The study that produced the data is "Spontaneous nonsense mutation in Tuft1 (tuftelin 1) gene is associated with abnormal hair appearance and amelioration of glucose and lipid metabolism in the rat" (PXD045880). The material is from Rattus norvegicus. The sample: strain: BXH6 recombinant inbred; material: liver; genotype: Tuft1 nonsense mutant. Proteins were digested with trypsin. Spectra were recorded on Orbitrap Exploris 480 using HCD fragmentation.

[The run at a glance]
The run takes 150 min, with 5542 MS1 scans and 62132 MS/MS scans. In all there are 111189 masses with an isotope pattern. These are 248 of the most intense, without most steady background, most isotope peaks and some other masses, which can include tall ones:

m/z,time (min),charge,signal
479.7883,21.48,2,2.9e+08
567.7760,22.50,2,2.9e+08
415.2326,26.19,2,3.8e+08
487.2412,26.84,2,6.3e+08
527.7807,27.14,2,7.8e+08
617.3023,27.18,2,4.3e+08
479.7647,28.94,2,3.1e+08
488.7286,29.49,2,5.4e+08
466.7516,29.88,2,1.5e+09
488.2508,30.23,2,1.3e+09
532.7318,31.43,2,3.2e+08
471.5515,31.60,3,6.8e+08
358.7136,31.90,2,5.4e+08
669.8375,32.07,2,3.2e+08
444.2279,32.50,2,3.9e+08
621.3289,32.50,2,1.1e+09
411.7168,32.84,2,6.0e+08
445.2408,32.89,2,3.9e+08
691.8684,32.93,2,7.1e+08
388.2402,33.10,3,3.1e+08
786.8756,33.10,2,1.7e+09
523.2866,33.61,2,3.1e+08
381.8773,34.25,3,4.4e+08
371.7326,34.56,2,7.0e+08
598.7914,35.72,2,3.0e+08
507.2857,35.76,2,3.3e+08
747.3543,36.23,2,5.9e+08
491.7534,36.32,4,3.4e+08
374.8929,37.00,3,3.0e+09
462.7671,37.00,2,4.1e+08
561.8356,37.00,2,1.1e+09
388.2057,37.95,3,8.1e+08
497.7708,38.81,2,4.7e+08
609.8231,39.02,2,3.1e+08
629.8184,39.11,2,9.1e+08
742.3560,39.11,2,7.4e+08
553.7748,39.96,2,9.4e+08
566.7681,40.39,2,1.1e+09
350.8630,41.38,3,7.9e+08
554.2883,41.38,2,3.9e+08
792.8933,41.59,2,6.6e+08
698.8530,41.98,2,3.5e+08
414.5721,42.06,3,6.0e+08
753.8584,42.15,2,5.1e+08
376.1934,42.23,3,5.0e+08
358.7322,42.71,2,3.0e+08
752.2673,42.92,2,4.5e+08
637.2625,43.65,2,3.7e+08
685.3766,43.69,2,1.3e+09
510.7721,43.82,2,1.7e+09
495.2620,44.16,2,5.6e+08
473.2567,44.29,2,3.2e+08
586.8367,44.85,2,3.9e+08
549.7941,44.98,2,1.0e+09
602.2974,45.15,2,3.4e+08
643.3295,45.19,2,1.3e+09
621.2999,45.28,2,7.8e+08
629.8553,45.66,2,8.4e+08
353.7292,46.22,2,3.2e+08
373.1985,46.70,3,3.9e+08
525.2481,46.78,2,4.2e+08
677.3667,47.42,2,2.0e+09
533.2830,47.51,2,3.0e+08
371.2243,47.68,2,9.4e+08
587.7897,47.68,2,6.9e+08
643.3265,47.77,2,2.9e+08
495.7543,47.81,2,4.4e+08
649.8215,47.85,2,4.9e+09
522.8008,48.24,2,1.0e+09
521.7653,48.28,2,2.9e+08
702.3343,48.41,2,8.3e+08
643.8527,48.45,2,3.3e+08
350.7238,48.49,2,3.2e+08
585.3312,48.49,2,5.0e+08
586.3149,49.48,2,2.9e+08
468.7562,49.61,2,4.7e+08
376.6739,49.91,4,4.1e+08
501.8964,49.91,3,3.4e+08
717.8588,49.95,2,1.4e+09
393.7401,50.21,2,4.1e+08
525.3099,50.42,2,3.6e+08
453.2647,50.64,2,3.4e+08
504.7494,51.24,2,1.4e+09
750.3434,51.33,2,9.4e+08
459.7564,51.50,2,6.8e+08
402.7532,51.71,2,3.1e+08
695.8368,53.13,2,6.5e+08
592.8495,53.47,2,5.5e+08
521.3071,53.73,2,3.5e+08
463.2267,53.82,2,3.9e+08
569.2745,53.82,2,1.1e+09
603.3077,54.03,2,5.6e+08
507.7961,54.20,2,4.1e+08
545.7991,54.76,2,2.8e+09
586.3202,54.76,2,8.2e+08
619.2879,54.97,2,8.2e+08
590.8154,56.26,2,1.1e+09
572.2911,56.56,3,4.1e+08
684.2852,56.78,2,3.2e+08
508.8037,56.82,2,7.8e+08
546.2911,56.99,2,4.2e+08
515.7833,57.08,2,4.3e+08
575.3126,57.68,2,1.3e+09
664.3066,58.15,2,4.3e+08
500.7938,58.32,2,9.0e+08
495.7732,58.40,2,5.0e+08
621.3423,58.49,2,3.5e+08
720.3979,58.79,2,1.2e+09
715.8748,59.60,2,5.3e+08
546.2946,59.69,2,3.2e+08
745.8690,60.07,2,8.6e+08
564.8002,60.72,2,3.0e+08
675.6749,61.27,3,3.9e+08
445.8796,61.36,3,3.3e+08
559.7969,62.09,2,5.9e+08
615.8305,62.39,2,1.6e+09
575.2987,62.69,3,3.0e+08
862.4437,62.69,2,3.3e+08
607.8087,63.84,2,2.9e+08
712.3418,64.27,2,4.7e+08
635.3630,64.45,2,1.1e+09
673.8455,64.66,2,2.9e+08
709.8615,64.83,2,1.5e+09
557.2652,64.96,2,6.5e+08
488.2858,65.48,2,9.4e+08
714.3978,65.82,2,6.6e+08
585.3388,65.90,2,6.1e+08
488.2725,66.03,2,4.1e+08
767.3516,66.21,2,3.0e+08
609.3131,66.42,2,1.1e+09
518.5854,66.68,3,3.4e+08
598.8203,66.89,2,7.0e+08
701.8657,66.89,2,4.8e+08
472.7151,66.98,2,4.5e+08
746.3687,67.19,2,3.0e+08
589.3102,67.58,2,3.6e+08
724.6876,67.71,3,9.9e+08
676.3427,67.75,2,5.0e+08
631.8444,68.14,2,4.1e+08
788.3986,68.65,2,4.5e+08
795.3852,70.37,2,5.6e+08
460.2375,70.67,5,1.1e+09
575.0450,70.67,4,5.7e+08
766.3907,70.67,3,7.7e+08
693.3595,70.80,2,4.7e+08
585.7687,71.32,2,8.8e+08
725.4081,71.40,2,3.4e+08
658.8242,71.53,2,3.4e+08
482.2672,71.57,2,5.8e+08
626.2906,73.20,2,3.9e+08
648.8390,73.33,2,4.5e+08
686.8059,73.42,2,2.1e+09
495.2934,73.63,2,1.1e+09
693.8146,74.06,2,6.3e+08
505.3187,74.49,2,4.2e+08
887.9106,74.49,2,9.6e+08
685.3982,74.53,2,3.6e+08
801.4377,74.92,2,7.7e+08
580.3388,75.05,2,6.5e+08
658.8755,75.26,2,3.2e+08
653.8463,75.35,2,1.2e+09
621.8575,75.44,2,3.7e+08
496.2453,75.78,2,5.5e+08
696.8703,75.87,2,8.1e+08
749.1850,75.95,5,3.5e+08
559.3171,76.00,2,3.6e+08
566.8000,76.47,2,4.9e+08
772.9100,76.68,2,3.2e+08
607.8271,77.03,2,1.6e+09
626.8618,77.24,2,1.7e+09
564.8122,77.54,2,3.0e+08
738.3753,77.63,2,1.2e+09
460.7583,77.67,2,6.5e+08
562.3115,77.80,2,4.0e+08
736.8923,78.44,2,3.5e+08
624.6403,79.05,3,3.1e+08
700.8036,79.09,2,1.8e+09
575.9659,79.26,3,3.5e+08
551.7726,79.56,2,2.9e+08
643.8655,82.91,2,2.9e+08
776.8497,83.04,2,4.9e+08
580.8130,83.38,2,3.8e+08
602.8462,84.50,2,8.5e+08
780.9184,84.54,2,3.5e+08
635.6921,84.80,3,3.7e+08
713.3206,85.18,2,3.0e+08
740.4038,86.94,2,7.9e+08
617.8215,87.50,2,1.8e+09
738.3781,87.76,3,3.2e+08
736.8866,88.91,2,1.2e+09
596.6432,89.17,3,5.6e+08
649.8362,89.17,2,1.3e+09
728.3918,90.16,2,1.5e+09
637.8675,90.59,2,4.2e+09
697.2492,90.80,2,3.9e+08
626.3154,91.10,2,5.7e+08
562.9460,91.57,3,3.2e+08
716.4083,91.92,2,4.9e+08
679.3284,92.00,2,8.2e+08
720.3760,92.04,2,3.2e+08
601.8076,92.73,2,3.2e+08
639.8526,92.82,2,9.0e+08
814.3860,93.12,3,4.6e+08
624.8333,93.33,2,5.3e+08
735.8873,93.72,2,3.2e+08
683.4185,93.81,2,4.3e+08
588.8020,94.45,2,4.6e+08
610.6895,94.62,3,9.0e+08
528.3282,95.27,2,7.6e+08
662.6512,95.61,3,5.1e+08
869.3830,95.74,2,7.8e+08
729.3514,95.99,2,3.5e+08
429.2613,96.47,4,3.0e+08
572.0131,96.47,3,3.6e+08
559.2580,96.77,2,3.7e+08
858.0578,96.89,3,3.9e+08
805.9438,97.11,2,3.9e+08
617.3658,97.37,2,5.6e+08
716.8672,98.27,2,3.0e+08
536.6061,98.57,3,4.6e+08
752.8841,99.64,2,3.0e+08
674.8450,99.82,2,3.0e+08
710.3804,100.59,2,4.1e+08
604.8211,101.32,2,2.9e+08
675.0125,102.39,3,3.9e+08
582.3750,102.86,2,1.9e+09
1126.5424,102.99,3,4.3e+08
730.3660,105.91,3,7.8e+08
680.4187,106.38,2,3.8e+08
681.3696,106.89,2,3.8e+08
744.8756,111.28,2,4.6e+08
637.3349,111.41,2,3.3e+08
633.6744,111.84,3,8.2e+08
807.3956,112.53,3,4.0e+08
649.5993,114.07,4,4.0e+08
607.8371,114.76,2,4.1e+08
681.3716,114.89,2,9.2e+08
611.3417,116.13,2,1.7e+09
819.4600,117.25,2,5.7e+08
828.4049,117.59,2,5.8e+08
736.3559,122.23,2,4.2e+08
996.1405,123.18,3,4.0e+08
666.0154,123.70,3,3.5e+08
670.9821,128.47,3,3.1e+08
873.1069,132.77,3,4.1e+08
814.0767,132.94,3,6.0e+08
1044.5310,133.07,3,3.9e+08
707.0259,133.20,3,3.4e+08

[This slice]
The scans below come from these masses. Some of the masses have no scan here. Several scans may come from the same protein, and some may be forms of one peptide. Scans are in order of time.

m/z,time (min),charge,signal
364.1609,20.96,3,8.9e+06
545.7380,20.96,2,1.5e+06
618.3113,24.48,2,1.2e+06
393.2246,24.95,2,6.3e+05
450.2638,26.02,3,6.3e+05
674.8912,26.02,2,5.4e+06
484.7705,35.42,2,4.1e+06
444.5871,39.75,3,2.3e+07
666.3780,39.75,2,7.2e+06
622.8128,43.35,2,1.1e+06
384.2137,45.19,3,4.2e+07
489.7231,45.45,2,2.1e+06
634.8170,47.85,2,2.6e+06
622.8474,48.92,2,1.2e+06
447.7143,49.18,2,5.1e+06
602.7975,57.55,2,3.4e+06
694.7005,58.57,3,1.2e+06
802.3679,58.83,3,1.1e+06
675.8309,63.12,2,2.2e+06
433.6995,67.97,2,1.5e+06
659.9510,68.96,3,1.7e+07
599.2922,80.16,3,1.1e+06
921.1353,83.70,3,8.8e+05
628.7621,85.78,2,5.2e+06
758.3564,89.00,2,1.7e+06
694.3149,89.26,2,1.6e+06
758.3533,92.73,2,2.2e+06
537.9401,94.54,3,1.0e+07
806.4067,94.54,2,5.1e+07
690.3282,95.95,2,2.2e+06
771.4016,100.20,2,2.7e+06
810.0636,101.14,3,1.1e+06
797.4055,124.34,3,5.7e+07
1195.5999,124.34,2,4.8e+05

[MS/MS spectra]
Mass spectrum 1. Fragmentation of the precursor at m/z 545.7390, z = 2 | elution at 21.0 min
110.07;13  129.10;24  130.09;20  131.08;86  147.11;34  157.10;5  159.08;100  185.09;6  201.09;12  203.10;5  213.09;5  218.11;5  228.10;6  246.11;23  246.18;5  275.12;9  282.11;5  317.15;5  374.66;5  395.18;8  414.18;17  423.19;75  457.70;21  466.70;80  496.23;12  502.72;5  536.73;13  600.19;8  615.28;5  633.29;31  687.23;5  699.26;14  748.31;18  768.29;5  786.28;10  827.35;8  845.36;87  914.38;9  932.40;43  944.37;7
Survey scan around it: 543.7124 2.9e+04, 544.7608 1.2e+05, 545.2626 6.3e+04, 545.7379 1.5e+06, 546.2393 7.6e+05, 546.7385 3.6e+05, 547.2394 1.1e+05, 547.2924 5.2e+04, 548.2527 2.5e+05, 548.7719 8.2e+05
Sequence: SASPDHTC(mmts)VK (prob. 0.99)
Protein: medium-chain acyl-CoA ligase (Acsm1, B5DFA3)
Interpreted peaks:
110.07	imm. H
129.10	y1-H2O
130.09	y1-NH3
131.08	a2
147.11	y1
157.10	int SP-CO
159.08	b2
185.09	int SP
213.09	int PD
218.11	a3
228.10	b3-H2O
246.11	b3
246.18	y2
317.15	y5²⁺
374.66	y6²⁺
395.18	y3
414.18	y7-H2O²⁺
423.19	y7²⁺
457.70	y8-H2O²⁺
466.70	y8²⁺
496.23	y4
536.73	p-H2O²⁺
600.19	int PDHTC(mmts)
615.28	y5-H2O
633.29	y5
699.26	int PDHTC(mmts)V
748.31	y6
827.35	y7-H2O
845.36	y7
914.38	y8-H2O
932.40	y8
944.37	b9

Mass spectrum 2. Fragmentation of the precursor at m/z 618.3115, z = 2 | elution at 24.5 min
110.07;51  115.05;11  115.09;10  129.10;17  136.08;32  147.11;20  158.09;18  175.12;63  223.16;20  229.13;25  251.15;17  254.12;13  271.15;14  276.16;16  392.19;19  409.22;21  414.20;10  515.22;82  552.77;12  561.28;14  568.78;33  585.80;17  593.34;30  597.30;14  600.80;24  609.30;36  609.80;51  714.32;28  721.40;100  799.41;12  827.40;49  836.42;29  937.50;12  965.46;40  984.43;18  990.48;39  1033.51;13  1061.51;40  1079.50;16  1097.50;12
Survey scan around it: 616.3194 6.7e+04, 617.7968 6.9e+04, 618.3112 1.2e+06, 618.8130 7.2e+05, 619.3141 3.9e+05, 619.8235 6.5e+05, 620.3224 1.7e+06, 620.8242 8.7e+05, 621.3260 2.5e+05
Sequence: GGREDQALYAR (prob. 0.99)
Protein: 5-hydroxymethyl-dUMP N-hydrolase (Dnph1, O35820)
Interpreted peaks:
115.05	b2
136.08	imm. Y
158.09	y1-NH3
175.12	y1
229.13	y2-NH3
254.12	b3-NH3
271.15	b3
392.19	y3-NH3
409.22	y3
414.20	b8²⁺
515.22	b5
552.77	y9-NH3²⁺
561.28	y9²⁺
593.34	y5
609.30	p-H2O²⁺
609.80	p-NH3²⁺
714.32	b7
721.40	y6
827.40	b8
836.42	y7
965.46	y8
1061.51	b10

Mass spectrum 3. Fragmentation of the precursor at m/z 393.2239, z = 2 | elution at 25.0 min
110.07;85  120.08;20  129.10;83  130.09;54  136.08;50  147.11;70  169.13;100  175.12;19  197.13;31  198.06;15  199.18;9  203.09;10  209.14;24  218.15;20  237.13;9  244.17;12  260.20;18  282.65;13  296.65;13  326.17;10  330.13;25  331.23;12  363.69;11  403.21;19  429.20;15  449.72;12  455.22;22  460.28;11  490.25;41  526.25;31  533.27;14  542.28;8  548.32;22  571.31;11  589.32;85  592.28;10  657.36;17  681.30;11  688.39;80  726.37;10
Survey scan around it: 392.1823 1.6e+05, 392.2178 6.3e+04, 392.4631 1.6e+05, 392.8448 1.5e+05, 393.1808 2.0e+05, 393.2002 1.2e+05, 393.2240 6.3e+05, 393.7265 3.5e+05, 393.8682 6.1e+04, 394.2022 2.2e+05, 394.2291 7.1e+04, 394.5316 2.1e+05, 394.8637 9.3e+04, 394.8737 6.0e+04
Sequence: PVEEALK (prob. 0.40) or VPEEALK (prob. 0.30)
The order of two neighbouring residues is in doubt.
Interpreted peaks (first sequence):
129.10	y1-H2O
130.09	y1-NH3
147.11	y1
169.13	a2
197.13	b2
260.20	y2
326.17	b3
330.13	int EEA
331.23	y3
429.20	int VEEA
455.22	b4
460.28	y4
526.25	b5
571.31	y5-H2O
589.32	y5
688.39	y6

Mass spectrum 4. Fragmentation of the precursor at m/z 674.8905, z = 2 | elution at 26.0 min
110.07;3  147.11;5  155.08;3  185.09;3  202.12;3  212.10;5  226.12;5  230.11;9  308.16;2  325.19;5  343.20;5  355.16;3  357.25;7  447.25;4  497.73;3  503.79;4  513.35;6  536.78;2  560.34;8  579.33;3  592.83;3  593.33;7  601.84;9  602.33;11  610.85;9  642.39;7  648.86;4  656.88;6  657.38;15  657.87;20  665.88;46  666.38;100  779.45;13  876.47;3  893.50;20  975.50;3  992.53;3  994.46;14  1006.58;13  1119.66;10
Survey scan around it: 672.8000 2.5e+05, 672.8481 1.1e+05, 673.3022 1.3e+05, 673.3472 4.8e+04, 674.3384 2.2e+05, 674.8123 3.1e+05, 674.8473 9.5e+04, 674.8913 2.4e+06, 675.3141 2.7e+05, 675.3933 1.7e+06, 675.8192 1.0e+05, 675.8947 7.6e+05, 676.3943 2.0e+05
Sequence: QTLLNHERPIK (prob. 0.99)
Protein: Fibrinogen beta chain (Fgb, P14480)
Interpreted peaks:
110.07	imm. H
147.11	y1
202.12	a2
212.10	b2-H2O
230.11	b2
325.19	b3-H2O
343.20	b3
357.25	y3
447.25	y7²⁺
503.79	y8²⁺
513.35	y4
536.78	b9-NH3²⁺
560.34	y9²⁺
592.83	b10-H2O²⁺
593.33	b10-NH3²⁺
601.84	b10²⁺
602.33	b10²⁺ iso1
642.39	y5
665.88	p-H2O²⁺
666.38	p-NH3²⁺
779.45	y6
876.47	y7-NH3
893.50	y7
975.50	b8-NH3
992.53	b8
1006.58	y8
1119.66	y9

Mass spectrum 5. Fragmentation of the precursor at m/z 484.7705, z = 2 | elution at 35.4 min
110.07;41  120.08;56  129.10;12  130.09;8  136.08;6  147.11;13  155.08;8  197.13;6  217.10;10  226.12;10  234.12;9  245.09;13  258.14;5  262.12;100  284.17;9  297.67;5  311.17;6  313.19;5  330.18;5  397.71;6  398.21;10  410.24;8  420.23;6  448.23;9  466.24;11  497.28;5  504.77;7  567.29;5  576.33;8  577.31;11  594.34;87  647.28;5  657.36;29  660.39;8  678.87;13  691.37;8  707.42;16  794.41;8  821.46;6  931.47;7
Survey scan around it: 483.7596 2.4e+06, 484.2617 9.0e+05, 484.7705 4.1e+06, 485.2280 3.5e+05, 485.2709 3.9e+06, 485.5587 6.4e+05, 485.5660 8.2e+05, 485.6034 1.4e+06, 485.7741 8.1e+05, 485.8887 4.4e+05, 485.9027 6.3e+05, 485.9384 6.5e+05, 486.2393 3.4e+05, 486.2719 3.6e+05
Sequence: FNIPVNHK (prob. 0.99)
Protein: Complement factor I (Cfi, Q9WUW3)
Interpreted peaks:
110.07	imm. H
120.08	imm. F
129.10	y1-H2O
130.09	y1-NH3
147.11	y1
197.13	int PV
234.12	a2
245.09	b2-NH3
262.12	b2
284.17	y2
297.67	y5²⁺
311.17	int PVN
398.21	y3
448.23	int PVNH
497.28	y4
577.31	y5-NH3
594.34	y5
707.42	y6
821.46	y7

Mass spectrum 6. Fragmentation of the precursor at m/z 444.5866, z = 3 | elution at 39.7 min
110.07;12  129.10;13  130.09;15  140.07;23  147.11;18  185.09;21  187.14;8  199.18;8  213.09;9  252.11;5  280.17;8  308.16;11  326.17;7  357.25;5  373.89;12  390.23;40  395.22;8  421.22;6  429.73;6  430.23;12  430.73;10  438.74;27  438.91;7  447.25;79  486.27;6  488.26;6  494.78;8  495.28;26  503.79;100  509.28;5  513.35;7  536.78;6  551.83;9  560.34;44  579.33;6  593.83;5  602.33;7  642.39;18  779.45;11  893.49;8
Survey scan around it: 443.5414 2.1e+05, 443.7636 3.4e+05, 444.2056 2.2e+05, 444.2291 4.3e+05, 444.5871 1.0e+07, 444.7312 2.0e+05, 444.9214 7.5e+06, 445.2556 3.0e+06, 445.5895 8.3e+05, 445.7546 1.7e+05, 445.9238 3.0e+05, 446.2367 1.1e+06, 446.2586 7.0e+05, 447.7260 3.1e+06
Relative to scan 4, this peptide measures about 17.03 Da lighter. Recurring here: scan 4's y3, y4, y5, y6, y7, y7²⁺, y8²⁺ and y9²⁺. Shifted by that mass: scan 4's b2 to 213.09, b3 to 326.17.
Sequence: (pyro)-QTLLNHERPIK (prob. 0.99)
Protein: Fibrinogen beta chain (Fgb, P14480)
Interpreted peaks:
110.07	imm. H
129.10	y1-H2O
130.09	y1-NH3
147.11	y1
185.09	a2
213.09	b2
252.11	int NH
308.16	b3-H2O
326.17	b3
357.25	y3
373.89	y9³⁺
390.23	y6²⁺
438.74	y7-NH3²⁺
438.91	p-NH3³⁺
447.25	y7²⁺
488.26	b8²⁺
494.78	y8-H2O²⁺
495.28	y8-NH3²⁺
503.79	y8²⁺
513.35	y4
536.78	b9²⁺
551.83	y9-NH3²⁺
560.34	y9²⁺
642.39	y5
779.45	y6
893.49	y7

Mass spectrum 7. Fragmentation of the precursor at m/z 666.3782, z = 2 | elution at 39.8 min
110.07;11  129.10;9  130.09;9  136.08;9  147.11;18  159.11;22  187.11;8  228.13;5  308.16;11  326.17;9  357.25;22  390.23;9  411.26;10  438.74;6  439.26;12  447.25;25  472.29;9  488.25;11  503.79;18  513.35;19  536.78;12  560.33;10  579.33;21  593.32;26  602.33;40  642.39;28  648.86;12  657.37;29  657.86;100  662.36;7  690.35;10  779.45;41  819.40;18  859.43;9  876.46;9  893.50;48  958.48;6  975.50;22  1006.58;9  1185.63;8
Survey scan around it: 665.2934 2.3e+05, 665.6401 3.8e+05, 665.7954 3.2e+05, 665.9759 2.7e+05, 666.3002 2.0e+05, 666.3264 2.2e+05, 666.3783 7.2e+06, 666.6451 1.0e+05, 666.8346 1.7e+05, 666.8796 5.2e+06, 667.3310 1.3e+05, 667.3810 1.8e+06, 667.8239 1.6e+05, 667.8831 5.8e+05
The same neutral mass as scan 6, at another charge and at about the same time. The peaks in common include that scan's y4, y5, y6, y6²⁺, y7, y7²⁺, y8²⁺ and y9²⁺.
Sequence: (pyro)-QTLLNHERPIK (prob. 0.99)
Protein: Fibrinogen beta chain (Fgb, P14480)
Interpreted peaks:
110.07	imm. H
129.10	y1-H2O
130.09	y1-NH3
147.11	y1
228.13	int LN
308.16	b3-H2O
326.17	b3
357.25	y3
390.23	y6²⁺
411.26	a4
438.74	y7-NH3²⁺
439.26	b4
447.25	y7²⁺
488.25	b8²⁺
503.79	y8²⁺
513.35	y4
536.78	b9²⁺
560.33	y9²⁺
593.32	b10²⁺
642.39	y5
657.37	p-H2O²⁺
657.86	p-NH3²⁺
662.36	a6
690.35	b6
779.45	y6
819.40	b7
876.46	y7-NH3
893.50	y7
958.48	b8-NH3
975.50	b8
1006.58	y8
1185.63	b10

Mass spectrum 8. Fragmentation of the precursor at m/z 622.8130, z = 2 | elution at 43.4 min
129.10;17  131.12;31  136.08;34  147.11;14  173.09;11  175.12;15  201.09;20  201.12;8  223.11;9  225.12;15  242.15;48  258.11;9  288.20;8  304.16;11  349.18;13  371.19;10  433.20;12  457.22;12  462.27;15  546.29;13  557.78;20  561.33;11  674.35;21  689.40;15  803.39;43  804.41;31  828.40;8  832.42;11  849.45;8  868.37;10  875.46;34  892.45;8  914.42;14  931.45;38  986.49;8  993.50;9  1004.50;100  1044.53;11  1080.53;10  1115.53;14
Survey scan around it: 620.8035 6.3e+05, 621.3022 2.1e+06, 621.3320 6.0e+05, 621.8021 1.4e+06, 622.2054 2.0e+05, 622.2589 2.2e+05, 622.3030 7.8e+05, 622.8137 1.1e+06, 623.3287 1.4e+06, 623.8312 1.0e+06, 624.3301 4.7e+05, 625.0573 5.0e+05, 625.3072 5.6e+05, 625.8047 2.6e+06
Sequence: EALQEQLEER (prob. 0.99)
Protein: Golgin subfamily A member 4 (Golga4, Q5U4E6)
Interpreted peaks:
173.09	a2
175.12	y1
201.09	b2
304.16	y2
433.20	y3
457.22	y7-H2O²⁺
546.29	y4
674.35	y5
803.39	y6
914.42	y7-NH3
931.45	y7
1044.53	y8
Probably mixed in: LQEADQVLSSR (2+), giving b2 242.15, y3 349.18, b3 371.19, y4 462.27, y5 561.33, y6 689.40, y8 875.46, y9 1004.50

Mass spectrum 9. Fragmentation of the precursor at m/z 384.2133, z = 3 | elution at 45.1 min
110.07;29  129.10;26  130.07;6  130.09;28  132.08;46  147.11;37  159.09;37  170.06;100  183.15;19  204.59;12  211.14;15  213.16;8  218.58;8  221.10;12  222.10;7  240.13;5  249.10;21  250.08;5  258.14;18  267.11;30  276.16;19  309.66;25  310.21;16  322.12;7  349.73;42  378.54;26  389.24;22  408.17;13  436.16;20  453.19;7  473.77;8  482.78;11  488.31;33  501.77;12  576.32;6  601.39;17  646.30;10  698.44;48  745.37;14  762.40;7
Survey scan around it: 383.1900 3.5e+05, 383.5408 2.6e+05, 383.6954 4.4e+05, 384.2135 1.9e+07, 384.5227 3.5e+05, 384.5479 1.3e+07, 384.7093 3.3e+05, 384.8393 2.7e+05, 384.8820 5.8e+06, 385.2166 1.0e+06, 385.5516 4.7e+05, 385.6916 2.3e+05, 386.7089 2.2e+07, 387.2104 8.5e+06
Sequence: WEHPLVIEK (prob. 0.99)
Protein: Acyl-CoA dehydrogenase family member 11 (Acad11, B3DMA2)
Interpreted peaks:
110.07	imm. H
129.10	y1-H2O
130.07	y2-NH3²⁺
130.09	y1-NH3
147.11	y1
159.09	imm. W
183.15	int PL-CO
211.14	int PL
213.16	int LV
249.10	int EH-H2O
258.14	y2-H2O
267.11	int EH
276.16	y2
310.21	int PLV
349.73	y6²⁺
378.54	p-NH3³⁺
389.24	y3
453.19	b3
473.77	y8-H2O²⁺
482.78	y8²⁺
488.31	y4
601.39	y5
698.44	y6
762.40	b6

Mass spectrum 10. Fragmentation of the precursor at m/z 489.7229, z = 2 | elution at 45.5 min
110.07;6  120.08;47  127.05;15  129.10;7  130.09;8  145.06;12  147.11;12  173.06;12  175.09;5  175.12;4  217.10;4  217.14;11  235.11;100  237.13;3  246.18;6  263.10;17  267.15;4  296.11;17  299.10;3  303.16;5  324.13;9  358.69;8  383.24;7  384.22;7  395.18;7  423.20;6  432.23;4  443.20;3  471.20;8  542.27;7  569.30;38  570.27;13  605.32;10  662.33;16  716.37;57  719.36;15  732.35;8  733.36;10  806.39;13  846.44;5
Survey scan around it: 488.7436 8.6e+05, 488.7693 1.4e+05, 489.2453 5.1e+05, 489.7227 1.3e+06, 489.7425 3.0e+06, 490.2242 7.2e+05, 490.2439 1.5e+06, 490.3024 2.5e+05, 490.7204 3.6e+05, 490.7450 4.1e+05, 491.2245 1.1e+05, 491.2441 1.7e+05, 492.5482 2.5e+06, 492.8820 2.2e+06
Sequence: GDSGGPLVC(mmts)K (prob. 0.99)
Protein: Complement factor I (Cfi, Q9WUW3) (or a close relative)
Interpreted peaks:
129.10	y1-H2O
130.09	y1-NH3
145.06	a2
147.11	y1
173.06	b2
296.11	y2
299.10	b4-H2O
303.16	y5²⁺
395.18	y3
605.32	y5
662.33	y6
719.36	y7
806.39	y8

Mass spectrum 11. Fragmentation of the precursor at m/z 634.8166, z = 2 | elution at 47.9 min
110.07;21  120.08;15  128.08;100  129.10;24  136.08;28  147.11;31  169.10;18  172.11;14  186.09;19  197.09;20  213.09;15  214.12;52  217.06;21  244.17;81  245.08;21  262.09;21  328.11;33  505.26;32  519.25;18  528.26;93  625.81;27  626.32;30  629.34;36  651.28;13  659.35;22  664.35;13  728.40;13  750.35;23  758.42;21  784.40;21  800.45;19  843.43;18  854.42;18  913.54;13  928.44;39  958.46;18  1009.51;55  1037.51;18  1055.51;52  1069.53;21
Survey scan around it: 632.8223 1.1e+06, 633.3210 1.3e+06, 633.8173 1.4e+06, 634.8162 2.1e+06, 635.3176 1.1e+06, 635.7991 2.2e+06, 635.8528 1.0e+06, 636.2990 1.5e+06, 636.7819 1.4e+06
Sequence: QASQNFTFTPK (prob. 0.90)
Protein: Asparaginyl-tRNA synthetase (Nars2, A0A8I6A5J1)
Interpreted peaks:
120.08	imm. F
129.10	y1-H2O
147.11	y1
172.11	a2
244.17	y2
625.81	p-H2O²⁺
1069.53	y9

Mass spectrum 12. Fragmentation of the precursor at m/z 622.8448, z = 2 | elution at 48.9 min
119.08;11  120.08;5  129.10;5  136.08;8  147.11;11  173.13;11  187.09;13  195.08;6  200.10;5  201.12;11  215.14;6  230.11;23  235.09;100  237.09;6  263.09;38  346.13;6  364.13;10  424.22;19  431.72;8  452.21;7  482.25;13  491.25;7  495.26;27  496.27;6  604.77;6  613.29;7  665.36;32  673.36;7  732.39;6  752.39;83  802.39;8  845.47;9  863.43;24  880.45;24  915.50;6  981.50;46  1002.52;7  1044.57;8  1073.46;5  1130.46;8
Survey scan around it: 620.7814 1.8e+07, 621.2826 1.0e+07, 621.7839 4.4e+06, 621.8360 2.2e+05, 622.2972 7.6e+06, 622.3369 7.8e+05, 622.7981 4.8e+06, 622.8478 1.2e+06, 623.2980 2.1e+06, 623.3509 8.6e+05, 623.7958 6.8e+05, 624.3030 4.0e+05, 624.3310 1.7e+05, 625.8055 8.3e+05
Sequence: SLAQLQESQLK (prob. 0.90)
Protein: Golgin subfamily A member 4 (Golga4, Q5U4E6)
Interpreted peaks:
129.10	y1-H2O
147.11	y1
173.13	a2
201.12	b2
732.39	y6
752.39	b7-H2O
845.47	y7
1044.57	y9

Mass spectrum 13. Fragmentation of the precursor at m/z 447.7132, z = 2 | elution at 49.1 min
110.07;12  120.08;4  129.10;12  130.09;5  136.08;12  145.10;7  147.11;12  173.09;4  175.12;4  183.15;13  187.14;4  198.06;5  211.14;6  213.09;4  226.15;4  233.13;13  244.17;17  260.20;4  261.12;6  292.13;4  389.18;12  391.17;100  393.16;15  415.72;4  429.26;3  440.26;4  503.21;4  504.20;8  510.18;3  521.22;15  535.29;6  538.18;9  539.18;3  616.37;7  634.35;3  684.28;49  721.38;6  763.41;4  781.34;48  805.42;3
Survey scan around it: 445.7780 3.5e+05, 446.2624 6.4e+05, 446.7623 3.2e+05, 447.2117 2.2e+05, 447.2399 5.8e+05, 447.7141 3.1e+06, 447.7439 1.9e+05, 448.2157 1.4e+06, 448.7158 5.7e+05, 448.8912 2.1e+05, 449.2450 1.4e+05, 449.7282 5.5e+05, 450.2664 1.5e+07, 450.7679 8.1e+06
Sequence: LPYQC(mmts)PK (prob. 0.99)
Protein: Complement factor I (Cfi, Q9WUW3)
Interpreted peaks:
129.10	y1-H2O
130.09	y1-NH3
136.08	imm. Y
147.11	y1
183.15	a2
211.14	b2
226.15	y2-H2O
233.13	int PY-CO
244.17	y2
261.12	int PY
292.13	int YQ
389.18	int PYQ
391.17	y6²⁺
393.16	y3
503.21	y4-H2O
504.20	y4-NH3
521.22	y4
538.18	int PYQC(mmts)
684.28	y5
781.34	y6

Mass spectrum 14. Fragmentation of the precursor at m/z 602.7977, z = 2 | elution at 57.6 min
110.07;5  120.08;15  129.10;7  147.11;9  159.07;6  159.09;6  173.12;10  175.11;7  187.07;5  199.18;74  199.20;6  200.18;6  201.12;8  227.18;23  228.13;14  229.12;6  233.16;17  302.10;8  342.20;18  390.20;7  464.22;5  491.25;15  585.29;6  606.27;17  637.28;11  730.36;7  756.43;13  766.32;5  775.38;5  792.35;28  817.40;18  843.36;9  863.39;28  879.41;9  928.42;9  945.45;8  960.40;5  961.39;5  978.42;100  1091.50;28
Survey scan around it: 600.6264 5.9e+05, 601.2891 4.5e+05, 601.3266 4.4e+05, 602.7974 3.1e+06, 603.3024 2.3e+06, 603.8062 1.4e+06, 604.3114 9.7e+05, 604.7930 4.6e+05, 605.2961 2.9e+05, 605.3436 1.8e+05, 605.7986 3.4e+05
Sequence: ILDAWDTNEK (prob. 0.99)
Protein: Protein phosphatase 6, regulatory subunit 3 (Ppp6r3, A0ABK0LZ23)
Interpreted peaks:
201.12	int LD-CO
227.18	b2
229.12	int LD
342.20	b3
390.20	y3
491.25	y4
606.27	y5
792.35	y6
863.39	y7
960.40	y8-H2O
961.39	y8-NH3
978.42	y8
1091.50	y9

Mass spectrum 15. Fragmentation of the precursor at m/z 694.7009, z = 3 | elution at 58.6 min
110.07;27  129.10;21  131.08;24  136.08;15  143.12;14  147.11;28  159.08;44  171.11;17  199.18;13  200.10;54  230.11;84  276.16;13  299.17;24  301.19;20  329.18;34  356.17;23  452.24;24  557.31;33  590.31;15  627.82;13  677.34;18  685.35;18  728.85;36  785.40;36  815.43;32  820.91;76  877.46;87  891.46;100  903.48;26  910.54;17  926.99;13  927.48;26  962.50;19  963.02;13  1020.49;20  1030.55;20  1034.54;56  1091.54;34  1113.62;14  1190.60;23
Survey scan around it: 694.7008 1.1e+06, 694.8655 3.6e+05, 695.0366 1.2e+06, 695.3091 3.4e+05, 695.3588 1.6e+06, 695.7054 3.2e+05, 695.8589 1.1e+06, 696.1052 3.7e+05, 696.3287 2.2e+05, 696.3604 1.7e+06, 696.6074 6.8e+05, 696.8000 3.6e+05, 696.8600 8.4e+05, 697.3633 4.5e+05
Sequence: SAAVLALSDSHAQLQSQVEK (prob. 0.99)
Protein: Golgin subfamily A member 4 (Golga4, Q5U4E6)
Interpreted peaks:
110.07	imm. H
129.10	y1-H2O
131.08	a2
143.12	int AV-CO
147.11	y1
159.08	b2
171.11	int AV
200.10	int AQ
230.11	b3
276.16	y2
301.19	a4
329.18	b4
590.31	y5
627.82	y11²⁺
685.35	y12²⁺
728.85	y13²⁺
785.40	y14²⁺
820.91	y15²⁺
877.46	y16²⁺
926.99	y17²⁺
927.48	y17²⁺ iso1
962.50	y18²⁺
1030.55	y9

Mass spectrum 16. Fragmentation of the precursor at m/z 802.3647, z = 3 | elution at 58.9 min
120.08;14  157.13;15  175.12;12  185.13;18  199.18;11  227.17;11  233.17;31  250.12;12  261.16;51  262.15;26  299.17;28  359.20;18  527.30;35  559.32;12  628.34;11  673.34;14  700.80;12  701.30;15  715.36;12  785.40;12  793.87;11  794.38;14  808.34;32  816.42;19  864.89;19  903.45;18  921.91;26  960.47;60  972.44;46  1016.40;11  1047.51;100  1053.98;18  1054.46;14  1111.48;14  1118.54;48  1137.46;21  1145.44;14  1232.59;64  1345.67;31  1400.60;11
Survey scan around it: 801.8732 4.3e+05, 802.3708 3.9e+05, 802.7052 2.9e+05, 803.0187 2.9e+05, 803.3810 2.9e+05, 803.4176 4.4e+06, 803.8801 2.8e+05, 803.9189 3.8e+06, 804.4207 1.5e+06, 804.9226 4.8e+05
Sequence: LANYTNLSQGVVEHEEDEDSR (prob. 0.99)
Protein: Solute carrier family 12 member 7 (Slc12a7, Q5RK27)
Interpreted peaks:
157.13	a2
175.12	y1
185.13	b2
262.15	y2
299.17	b3
700.80	y12²⁺
701.30	y12²⁺ iso1
808.34	y14²⁺
864.89	y15²⁺
921.91	y16²⁺
972.44	y17²⁺
1016.40	y8
1053.98	y18²⁺
1145.44	y9
1400.60	y12

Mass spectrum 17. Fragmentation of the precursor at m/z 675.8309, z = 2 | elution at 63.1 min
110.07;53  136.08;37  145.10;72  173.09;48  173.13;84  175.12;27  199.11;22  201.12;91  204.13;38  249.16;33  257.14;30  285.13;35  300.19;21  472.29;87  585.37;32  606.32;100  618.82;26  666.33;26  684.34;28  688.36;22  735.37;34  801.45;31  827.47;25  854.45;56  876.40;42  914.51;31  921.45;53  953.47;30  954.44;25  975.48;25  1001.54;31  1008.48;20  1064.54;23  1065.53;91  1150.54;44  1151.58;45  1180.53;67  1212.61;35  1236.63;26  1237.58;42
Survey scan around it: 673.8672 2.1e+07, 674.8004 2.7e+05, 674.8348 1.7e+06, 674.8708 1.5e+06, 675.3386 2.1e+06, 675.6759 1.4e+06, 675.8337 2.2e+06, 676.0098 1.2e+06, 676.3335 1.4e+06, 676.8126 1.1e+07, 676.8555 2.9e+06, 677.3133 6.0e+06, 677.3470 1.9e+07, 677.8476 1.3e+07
Sequence: ISC(mmts)SSNQLPTVR (prob. 0.99)
Protein: Collagen alpha-3(VI) chain (Col6a3, A0A8I6AHL9)
Interpreted peaks:
173.13	a2
175.12	y1
201.12	b2
472.29	y4
585.37	y5
827.47	y7
914.51	y8
1001.54	y9
1150.54	y10
Probably mixed in: TADGSWEPFASGK (2+), giving b2 173.09, y2 204.13, y6 606.32, y7 735.37, y8 921.45, y9 1008.48, y11 1180.53

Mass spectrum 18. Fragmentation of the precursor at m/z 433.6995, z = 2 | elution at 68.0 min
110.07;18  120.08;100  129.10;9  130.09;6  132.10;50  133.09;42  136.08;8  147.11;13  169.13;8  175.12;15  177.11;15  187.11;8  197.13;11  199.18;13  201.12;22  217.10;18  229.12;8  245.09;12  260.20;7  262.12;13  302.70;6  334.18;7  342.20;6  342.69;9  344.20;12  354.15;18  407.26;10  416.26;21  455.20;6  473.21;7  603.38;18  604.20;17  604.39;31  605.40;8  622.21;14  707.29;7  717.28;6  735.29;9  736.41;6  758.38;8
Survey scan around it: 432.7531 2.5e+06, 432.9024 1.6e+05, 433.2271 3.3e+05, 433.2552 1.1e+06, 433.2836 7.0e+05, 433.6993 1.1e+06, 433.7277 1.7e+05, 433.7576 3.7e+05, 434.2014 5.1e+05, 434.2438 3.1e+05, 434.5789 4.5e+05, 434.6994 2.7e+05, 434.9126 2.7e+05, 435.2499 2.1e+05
Sequence: FTHSC(mmts)LL (prob. 0.85)
Protein: Asparaginyl-tRNA synthetase (Nars2, A0A8I6A5J1)
Interpreted peaks:
110.07	imm. H
120.08	imm. F
132.10	y1
455.20	b4-H2O
473.21	b4
604.20	b5-H2O
622.21	b5
717.28	b6-H2O
735.29	b6

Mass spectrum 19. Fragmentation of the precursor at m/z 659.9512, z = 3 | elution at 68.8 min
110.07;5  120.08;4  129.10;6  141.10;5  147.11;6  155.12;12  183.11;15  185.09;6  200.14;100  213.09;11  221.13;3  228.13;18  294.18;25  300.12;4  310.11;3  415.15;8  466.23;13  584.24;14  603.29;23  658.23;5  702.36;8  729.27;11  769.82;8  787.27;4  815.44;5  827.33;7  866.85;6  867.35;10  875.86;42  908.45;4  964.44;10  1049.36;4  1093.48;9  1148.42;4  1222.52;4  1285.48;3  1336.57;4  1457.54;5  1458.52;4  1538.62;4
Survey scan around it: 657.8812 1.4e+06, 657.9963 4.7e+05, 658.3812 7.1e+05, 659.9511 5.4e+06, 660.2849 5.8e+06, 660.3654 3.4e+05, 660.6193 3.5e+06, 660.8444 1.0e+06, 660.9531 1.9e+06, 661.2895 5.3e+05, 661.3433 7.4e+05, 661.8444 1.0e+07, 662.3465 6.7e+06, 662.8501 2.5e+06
Sequence: NLPDSDNEEC(mmts)LVHGDFK (prob. 0.99)
Protein: Acyl-CoA dehydrogenase family member 11 (Acad11, B3DMA2)
Interpreted peaks:
110.07	imm. H
120.08	imm. F
129.10	y1-H2O
147.11	y1
185.09	int PD-CO
200.14	a2
213.09	int PD
228.13	b2
294.18	y2
300.12	int PDS
310.11	int HGD
415.15	int PDSD
466.23	y4
584.24	y15³⁺
603.29	y5
658.23	int PDSDNE
702.36	y6
769.82	y13²⁺
815.44	y7
827.33	y14²⁺
866.85	y15-H2O²⁺
867.35	b8-H2O
875.86	y15²⁺
964.44	y8
1093.48	y9
1222.52	y10
1336.57	y11
1538.62	y13

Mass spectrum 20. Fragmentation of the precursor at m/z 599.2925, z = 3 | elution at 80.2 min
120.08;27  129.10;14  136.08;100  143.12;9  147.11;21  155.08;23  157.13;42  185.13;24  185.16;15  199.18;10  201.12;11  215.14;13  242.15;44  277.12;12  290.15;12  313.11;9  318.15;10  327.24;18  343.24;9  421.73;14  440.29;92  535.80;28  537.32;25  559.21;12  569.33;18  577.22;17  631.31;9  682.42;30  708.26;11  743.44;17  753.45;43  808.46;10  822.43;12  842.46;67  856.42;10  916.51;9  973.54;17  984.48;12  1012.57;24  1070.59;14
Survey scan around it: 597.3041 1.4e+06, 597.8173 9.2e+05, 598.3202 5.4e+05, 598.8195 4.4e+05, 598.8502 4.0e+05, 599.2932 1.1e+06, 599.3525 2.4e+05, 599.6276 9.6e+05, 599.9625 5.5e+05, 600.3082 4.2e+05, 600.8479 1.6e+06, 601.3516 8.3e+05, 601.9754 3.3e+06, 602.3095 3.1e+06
Sequence: ESNYTMPGYALEPPVK (prob. 0.99)
Protein: Deaminated glutathione amidase (Nit1, Q7TQ94)
Interpreted peaks:
129.10	y1-H2O
136.08	imm. Y
147.11	y1
155.08	int PG
157.13	int AL-CO
185.13	int AL
313.11	b3-H2O
318.15	int PGY
343.24	y3
440.29	y4
535.80	y10²⁺
569.33	y5
577.22	b5-H2O
631.31	int PGYALE
682.42	y6
708.26	b6-H2O
753.45	y7
916.51	y8
973.54	y9
1070.59	y10

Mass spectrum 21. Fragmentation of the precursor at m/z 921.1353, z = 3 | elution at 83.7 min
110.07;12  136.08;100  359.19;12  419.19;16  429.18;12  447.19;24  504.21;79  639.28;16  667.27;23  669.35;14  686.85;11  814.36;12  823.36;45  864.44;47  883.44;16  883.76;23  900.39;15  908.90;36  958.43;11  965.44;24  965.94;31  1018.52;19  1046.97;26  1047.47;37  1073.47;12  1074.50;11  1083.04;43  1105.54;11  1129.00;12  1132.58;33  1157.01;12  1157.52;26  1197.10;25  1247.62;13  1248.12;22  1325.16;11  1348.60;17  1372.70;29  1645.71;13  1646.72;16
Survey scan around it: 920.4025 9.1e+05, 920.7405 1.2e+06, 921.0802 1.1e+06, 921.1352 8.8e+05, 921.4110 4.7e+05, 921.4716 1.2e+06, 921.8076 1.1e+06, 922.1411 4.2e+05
Sequence: IGPTEVENALVEHPAVSESAVVSSPDK (prob. 0.90)
Protein: medium-chain acyl-CoA ligase (Acsm1, B5DFA3)
Interpreted peaks:
110.07	imm. H
359.19	y3
686.85	y14²⁺
864.44	y25³⁺
883.44	y26³⁺
1083.04	y21²⁺
1105.54	y11
1132.58	y22²⁺
1197.10	y23²⁺
1247.62	y24²⁺
1248.12	y24²⁺ iso1
1372.70	y14

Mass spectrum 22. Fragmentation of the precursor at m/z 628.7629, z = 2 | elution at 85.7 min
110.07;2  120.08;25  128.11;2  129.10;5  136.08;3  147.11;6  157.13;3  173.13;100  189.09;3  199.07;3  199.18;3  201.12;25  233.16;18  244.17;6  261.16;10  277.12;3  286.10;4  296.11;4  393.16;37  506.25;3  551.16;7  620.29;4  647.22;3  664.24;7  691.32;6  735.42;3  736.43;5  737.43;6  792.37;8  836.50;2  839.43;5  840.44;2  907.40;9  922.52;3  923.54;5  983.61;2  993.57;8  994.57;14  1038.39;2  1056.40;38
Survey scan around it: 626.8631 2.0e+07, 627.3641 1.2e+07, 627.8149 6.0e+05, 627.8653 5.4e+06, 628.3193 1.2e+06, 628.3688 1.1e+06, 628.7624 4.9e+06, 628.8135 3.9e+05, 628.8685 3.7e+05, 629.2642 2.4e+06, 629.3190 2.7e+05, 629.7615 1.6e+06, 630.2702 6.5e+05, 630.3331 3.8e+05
Sequence: SIC(mmts)DTANIPC(mmts)K (prob. 0.99)
Protein: Ribonuclease 4 (Rnase4, O55004)
Interpreted peaks:
129.10	y1-H2O
147.11	y1
173.13	a2
201.12	b2
296.11	y2
393.16	y3
506.25	y4
620.29	y5
691.32	y6
792.37	y7
907.40	y8
1038.39	y9-H2O
1056.40	y9

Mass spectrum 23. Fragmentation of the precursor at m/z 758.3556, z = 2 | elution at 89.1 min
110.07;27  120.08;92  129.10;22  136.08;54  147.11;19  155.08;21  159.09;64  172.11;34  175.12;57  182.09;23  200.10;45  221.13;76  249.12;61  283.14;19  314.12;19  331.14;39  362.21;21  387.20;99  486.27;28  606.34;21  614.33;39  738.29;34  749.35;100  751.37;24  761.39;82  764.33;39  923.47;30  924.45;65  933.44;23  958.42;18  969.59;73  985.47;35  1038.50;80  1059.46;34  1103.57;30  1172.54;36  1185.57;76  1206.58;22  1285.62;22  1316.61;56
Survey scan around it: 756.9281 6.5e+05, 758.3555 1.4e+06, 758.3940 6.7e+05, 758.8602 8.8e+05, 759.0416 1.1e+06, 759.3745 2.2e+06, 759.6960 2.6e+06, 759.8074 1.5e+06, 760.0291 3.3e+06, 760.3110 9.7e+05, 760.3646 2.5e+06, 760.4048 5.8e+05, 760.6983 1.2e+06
Sequence: QAMFNYFQVPDR (prob. 0.99)
Protein: N-acetyl-D-glucosamine kinase (Nagk, P81799)
Interpreted peaks:
120.08	imm. F
136.08	imm. Y
172.11	a2
175.12	y1
182.09	b2-H2O
200.10	b2
314.12	b3-NH3
331.14	b3
387.20	y3
486.27	y4
614.33	y5
738.29	b6-NH3
749.35	p-H2O²⁺
761.39	y6
924.45	y7
1038.50	y8
1185.57	y9
1316.61	y10

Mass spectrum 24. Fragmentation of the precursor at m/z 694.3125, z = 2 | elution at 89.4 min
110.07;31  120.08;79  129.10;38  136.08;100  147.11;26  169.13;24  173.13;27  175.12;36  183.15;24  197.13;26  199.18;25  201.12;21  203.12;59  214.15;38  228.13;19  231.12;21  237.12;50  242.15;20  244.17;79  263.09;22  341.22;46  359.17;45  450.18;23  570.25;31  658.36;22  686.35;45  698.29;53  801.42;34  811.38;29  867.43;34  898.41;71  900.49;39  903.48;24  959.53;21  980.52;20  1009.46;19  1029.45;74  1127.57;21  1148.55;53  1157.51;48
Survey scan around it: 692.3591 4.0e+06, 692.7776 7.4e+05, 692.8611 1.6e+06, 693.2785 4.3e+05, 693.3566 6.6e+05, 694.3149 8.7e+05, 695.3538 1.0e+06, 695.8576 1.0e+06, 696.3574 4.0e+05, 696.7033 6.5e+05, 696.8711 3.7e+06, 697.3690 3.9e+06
Sequence: MVQMSIC(mmts)SSLSR (prob. 0.99)
Protein: 3'(2'),5'-bisphosphate nucleotidase 1 (Bpnt1, Q9Z1N4)
Interpreted peaks:
175.12	y1
203.12	a2
231.12	b2
359.17	b3
570.25	y10-H2O²⁺
698.29	y6
811.38	y7
898.41	y8
1029.45	y9
1157.51	y10

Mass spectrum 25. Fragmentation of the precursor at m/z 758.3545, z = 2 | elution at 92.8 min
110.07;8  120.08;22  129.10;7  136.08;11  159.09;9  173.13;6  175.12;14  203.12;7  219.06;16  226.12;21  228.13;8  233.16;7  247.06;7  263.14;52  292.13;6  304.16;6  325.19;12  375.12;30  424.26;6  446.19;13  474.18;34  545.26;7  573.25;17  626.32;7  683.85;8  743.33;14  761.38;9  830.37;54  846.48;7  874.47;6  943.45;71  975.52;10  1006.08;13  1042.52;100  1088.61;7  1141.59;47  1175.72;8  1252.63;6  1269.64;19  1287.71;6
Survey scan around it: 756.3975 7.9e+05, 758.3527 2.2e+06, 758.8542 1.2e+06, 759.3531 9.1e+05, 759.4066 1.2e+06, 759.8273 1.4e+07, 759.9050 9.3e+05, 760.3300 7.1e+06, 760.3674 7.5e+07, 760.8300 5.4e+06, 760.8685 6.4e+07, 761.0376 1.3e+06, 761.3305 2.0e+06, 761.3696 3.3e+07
Sequence: C(mmts)PQVVISFYEER (prob. 0.99)
Protein: Chromobox 1 (Cbx1, A0A8I5ZM96)
Interpreted peaks:
120.08	imm. F
136.08	imm. Y
175.12	y1
219.06	a2
226.12	int PQ
228.13	int QV
247.06	b2
304.16	y2
325.19	int PQV
375.12	b3
424.26	int PQVV
446.19	a4
474.18	b4
545.26	a5
573.25	b5
626.32	y10-H2O²⁺
683.85	y11²⁺
743.33	y5
830.37	y6
943.45	y7
1042.52	y8
1141.59	y9
1269.64	y10

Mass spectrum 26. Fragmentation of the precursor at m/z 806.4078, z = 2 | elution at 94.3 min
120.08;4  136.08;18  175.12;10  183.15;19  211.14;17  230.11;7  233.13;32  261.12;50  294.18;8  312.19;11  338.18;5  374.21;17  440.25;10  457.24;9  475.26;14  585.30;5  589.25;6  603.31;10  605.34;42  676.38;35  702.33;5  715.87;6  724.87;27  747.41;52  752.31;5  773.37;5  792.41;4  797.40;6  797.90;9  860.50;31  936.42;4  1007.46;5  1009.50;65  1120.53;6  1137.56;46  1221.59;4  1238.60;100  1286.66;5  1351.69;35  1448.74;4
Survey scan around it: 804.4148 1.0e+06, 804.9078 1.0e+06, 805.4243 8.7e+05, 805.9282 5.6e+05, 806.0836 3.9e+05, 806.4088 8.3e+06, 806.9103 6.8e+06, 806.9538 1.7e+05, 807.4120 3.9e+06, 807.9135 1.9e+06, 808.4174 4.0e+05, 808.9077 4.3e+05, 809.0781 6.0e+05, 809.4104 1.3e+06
Sequence: YPITQC(mmts)LAAPAVYR (prob. 0.99)
Protein: medium-chain acyl-CoA ligase (Acsm1, B5DFA3)
Interpreted peaks:
136.08	imm. Y
175.12	y1
183.15	int PI-CO
211.14	int PI
230.11	int TQ
233.13	a2
261.12	b2
294.18	int PIT-H2O
312.19	int PIT
338.18	y2
374.21	b3
457.24	b4-H2O
475.26	b4
585.30	b5-H2O
589.25	int PITQC(mmts)
603.31	b5
605.34	y5
676.38	y6
702.33	int PITQC(mmts)L
715.87	y13-H2O²⁺
724.87	y13²⁺
747.41	y7
752.31	b6
797.40	p-H2O²⁺
797.90	p-NH3²⁺
860.50	y8
936.42	b8
1007.46	b9
1009.50	y9
1120.53	y10-NH3
1137.56	y10
1221.59	y11-NH3
1238.60	y11
1351.69	y12
1448.74	y13

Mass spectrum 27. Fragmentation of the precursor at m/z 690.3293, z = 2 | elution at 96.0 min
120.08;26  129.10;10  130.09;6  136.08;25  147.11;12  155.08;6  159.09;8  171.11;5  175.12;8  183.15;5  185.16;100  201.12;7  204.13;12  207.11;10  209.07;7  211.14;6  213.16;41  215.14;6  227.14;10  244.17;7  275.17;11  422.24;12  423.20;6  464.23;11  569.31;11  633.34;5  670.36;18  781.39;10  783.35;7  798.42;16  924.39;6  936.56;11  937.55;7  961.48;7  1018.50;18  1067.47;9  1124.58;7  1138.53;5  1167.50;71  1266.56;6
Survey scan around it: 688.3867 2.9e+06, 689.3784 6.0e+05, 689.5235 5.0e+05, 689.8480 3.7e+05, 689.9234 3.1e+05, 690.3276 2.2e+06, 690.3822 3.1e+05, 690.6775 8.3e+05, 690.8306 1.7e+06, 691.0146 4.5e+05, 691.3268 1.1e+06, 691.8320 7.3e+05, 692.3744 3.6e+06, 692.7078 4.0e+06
Sequence: LVC(mmts)GYQTFFAGK (prob. 0.99)
Protein: N-acetylglucosamine-6-sulfatase (Gns, Q32KJ5)
Interpreted peaks:
120.08	imm. F
129.10	y1-H2O
130.09	y1-NH3
136.08	imm. Y
147.11	y1
185.16	a2
204.13	y2
213.16	b2
275.17	y3
422.24	y4
423.20	int FFAG
569.31	y5
670.36	y6
781.39	y7-NH3
798.42	y7
961.48	y8
1018.50	y9
1167.50	y10
1266.56	y11

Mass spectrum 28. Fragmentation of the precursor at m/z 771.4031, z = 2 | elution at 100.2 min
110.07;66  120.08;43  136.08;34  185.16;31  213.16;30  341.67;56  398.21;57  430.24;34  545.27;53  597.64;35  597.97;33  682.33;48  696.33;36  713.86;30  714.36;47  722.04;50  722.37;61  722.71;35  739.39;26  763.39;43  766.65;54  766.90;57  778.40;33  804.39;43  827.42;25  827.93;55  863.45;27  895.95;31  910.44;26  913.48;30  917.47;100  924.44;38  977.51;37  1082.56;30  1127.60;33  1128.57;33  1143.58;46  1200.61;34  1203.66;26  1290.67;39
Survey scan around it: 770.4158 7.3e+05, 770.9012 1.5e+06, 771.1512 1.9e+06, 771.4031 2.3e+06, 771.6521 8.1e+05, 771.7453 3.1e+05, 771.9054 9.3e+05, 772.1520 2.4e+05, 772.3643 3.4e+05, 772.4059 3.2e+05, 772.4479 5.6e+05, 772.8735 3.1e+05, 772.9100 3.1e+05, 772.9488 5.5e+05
Sequence: LVEYLDIGFDTTR (prob. 0.90)
Protein: Collagen alpha-3(VI) chain (Col6a3, A0A8I6AHL9)
Interpreted peaks:
120.08	imm. F
136.08	imm. Y
185.16	a2
213.16	b2
696.33	y6
924.44	y8
1200.61	y10

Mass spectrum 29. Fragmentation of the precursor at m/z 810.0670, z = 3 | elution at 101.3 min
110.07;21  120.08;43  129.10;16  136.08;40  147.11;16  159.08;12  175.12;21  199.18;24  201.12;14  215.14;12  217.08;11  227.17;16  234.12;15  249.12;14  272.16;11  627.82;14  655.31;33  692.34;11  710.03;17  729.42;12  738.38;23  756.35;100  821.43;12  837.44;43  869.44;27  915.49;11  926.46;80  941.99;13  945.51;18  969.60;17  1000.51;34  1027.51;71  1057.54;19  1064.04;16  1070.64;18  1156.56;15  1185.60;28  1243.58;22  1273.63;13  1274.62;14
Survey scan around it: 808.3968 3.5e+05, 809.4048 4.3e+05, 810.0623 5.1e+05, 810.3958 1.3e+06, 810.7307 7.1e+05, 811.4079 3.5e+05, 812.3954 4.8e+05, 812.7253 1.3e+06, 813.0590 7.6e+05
Sequence: TGLSIHEVYGQSETGITC(mmts)AIFR (prob. 0.90)
Protein: medium-chain acyl-CoA ligase (Acsm1, B5DFA3)
Interpreted peaks:
110.07	imm. H
120.08	imm. F
136.08	imm. Y
159.08	b2
175.12	y1
201.12	int LS
215.14	int IT
217.08	int SE
272.16	b3
627.82	b12-H2O²⁺
655.31	y5
692.34	b13-H2O²⁺
738.38	b7
756.35	y6
837.44	b8
869.44	y7
926.46	y8
1000.51	b9
1027.51	y9
1057.54	b10
1156.56	y10
1185.60	b11
1243.58	y11

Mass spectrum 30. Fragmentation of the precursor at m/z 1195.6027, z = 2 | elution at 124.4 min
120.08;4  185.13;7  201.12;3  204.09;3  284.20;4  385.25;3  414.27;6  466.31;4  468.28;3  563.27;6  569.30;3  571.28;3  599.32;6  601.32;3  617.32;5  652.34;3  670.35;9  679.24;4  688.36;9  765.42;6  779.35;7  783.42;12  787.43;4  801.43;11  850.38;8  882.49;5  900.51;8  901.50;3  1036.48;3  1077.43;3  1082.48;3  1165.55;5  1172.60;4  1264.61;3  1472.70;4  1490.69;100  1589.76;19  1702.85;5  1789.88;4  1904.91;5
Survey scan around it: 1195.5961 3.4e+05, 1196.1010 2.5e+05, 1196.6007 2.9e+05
Sequence: AIVTTDSLVPEVESVASEC(mmts)PGLK (prob. 0.99)
Protein: medium-chain acyl-CoA ligase (Acsm1, B5DFA3)
Interpreted peaks:
185.13	b2
201.12	int VT
284.20	b3
385.25	b4
414.27	y4
468.28	b5-H2O
563.27	y5
601.32	b6
670.35	b7-H2O
688.36	b7
779.35	y7
783.42	b8-H2O
801.43	b8
850.38	y8
882.49	b9-H2O
900.51	b9
1036.48	y10
1264.61	y12
1472.70	y14-H2O
1490.69	y14
1589.76	y15
1702.85	y16
1789.88	y17
1904.91	y18

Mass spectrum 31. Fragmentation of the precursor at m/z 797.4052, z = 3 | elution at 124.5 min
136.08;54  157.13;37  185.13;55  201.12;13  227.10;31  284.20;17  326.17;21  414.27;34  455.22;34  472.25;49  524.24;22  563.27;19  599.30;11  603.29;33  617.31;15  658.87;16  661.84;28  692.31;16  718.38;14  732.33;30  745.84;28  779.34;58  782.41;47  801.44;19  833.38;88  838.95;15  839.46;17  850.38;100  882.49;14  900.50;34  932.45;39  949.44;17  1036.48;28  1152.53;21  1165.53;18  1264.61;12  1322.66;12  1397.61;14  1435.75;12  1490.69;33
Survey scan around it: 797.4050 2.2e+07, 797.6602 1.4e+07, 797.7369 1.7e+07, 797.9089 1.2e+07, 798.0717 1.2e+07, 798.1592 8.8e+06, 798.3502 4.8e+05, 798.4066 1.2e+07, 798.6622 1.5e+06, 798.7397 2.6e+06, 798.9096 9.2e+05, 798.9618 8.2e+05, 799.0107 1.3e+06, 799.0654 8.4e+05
The same neutral mass as scan 30, in a different charge state and at about the same time. The peaks in common include that scan's b8, b9, y4, y5, y7, y8, y10 and y14.
Sequence: AIVTTDSLVPEVESVASEC(mmts)PGLK (prob. 0.99)
Protein: medium-chain acyl-CoA ligase (Acsm1, B5DFA3)
Interpreted peaks:
157.13	a2
185.13	b2
201.12	int VT
227.10	int PE
284.20	b3
326.17	int VPE
414.27	y4
455.22	int PEVE
563.27	y5
692.31	y6
745.84	y14²⁺
779.34	y7
801.44	b8
850.38	y8
882.49	b9-H2O
900.50	b9
949.44	y9
1036.48	y10
1165.53	y11
1490.69	y14

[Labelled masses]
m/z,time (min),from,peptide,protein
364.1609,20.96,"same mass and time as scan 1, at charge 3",SASPDHTC(mmts)VK,Acsm1
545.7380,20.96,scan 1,SASPDHTC(mmts)VK,Acsm1
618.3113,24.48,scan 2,GGREDQALYAR,Dnph1
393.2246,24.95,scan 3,PVEEALK (only a guess),-
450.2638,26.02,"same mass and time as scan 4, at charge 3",QTLLNHERPIK,Fgb
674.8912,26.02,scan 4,QTLLNHERPIK,Fgb
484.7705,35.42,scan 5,FNIPVNHK,Cfi
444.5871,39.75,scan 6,(pyro)-QTLLNHERPIK,Fgb
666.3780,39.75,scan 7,(pyro)-QTLLNHERPIK,Fgb
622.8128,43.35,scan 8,EALQEQLEER,Golga4
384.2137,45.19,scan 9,WEHPLVIEK,Acad11
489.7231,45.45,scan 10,GDSGGPLVC(mmts)K,Cfi (or a close relative)
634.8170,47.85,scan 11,QASQNFTFTPK,Nars2
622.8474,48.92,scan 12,SLAQLQESQLK,Golga4
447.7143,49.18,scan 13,LPYQC(mmts)PK,Cfi
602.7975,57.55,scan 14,ILDAWDTNEK,Ppp6r3
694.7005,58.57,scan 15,SAAVLALSDSHAQLQSQVEK,Golga4
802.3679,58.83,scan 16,LANYTNLSQGVVEHEEDEDSR,Slc12a7
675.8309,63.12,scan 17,ISC(mmts)SSNQLPTVR,Col6a3
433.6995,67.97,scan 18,FTHSC(mmts)LL,Nars2
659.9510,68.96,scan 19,NLPDSDNEEC(mmts)LVHGDFK,Acad11
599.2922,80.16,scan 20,ESNYTMPGYALEPPVK,Nit1
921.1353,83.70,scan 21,IGPTEVENALVEHPAVSESAVVSSPDK,Acsm1
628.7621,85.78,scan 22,SIC(mmts)DTANIPC(mmts)K,Rnase4
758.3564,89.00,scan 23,QAMFNYFQVPDR,Nagk
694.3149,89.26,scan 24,MVQMSIC(mmts)SSLSR,Bpnt1
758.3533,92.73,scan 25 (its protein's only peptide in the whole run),C(mmts)PQVVISFYEER,Cbx1 (rests on one peptide)
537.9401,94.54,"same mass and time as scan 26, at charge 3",YPITQC(mmts)LAAPAVYR,Acsm1
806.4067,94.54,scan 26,YPITQC(mmts)LAAPAVYR,Acsm1
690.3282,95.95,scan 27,LVC(mmts)GYQTFFAGK,Gns
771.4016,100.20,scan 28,LVEYLDIGFDTTR,Col6a3
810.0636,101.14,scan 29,TGLSIHEVYGQSETGITC(mmts)AIFR,Acsm1
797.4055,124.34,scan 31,AIVTTDSLVPEVESVASEC(mmts)PGLK,Acsm1
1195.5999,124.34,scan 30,AIVTTDSLVPEVESVASEC(mmts)PGLK,Acsm1

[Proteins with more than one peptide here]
- Scans 1, 21, 26, 29, 30 and 31: 5 peptides of medium-chain acyl-CoA ligase (Acsm1, B5DFA3). These scans cover residues 161-183, 205-214, 309-322, 359-380 and 479-505 of its 577 residues.
- Scans 5, 10 and 13: 3 peptides of Complement factor I (Cfi, Q9WUW3). These scans cover residues 66-72, 173-180 and 544-553 of its 604 residues. 1 of the peptides could also come from a close relative.
- Scans 8, 12 and 15: 3 peptides of Golgin subfamily A member 4 (Golga4, Q5U4E6). These scans cover residues 364-373, 925-935 and 1160-1179 of its 2259 residues.
- Scans 9 and 19: 2 peptides of Acyl-CoA dehydrogenase family member 11 (Acad11, B3DMA2). These scans cover residues 206-222 and 414-422 of its 779 residues.
- Scans 11 and 18: 2 peptides of Asparaginyl-tRNA synthetase (Nars2, A0A8I6A5J1). These scans cover residues 332-342 and 471-477 of its 477 residues.
- Scans 17 and 28: 2 peptides of Collagen alpha-3(VI) chain (Col6a3, A0A8I6AHL9). These scans cover residues 1256-1268 and 1872-1883 of its 3316 residues.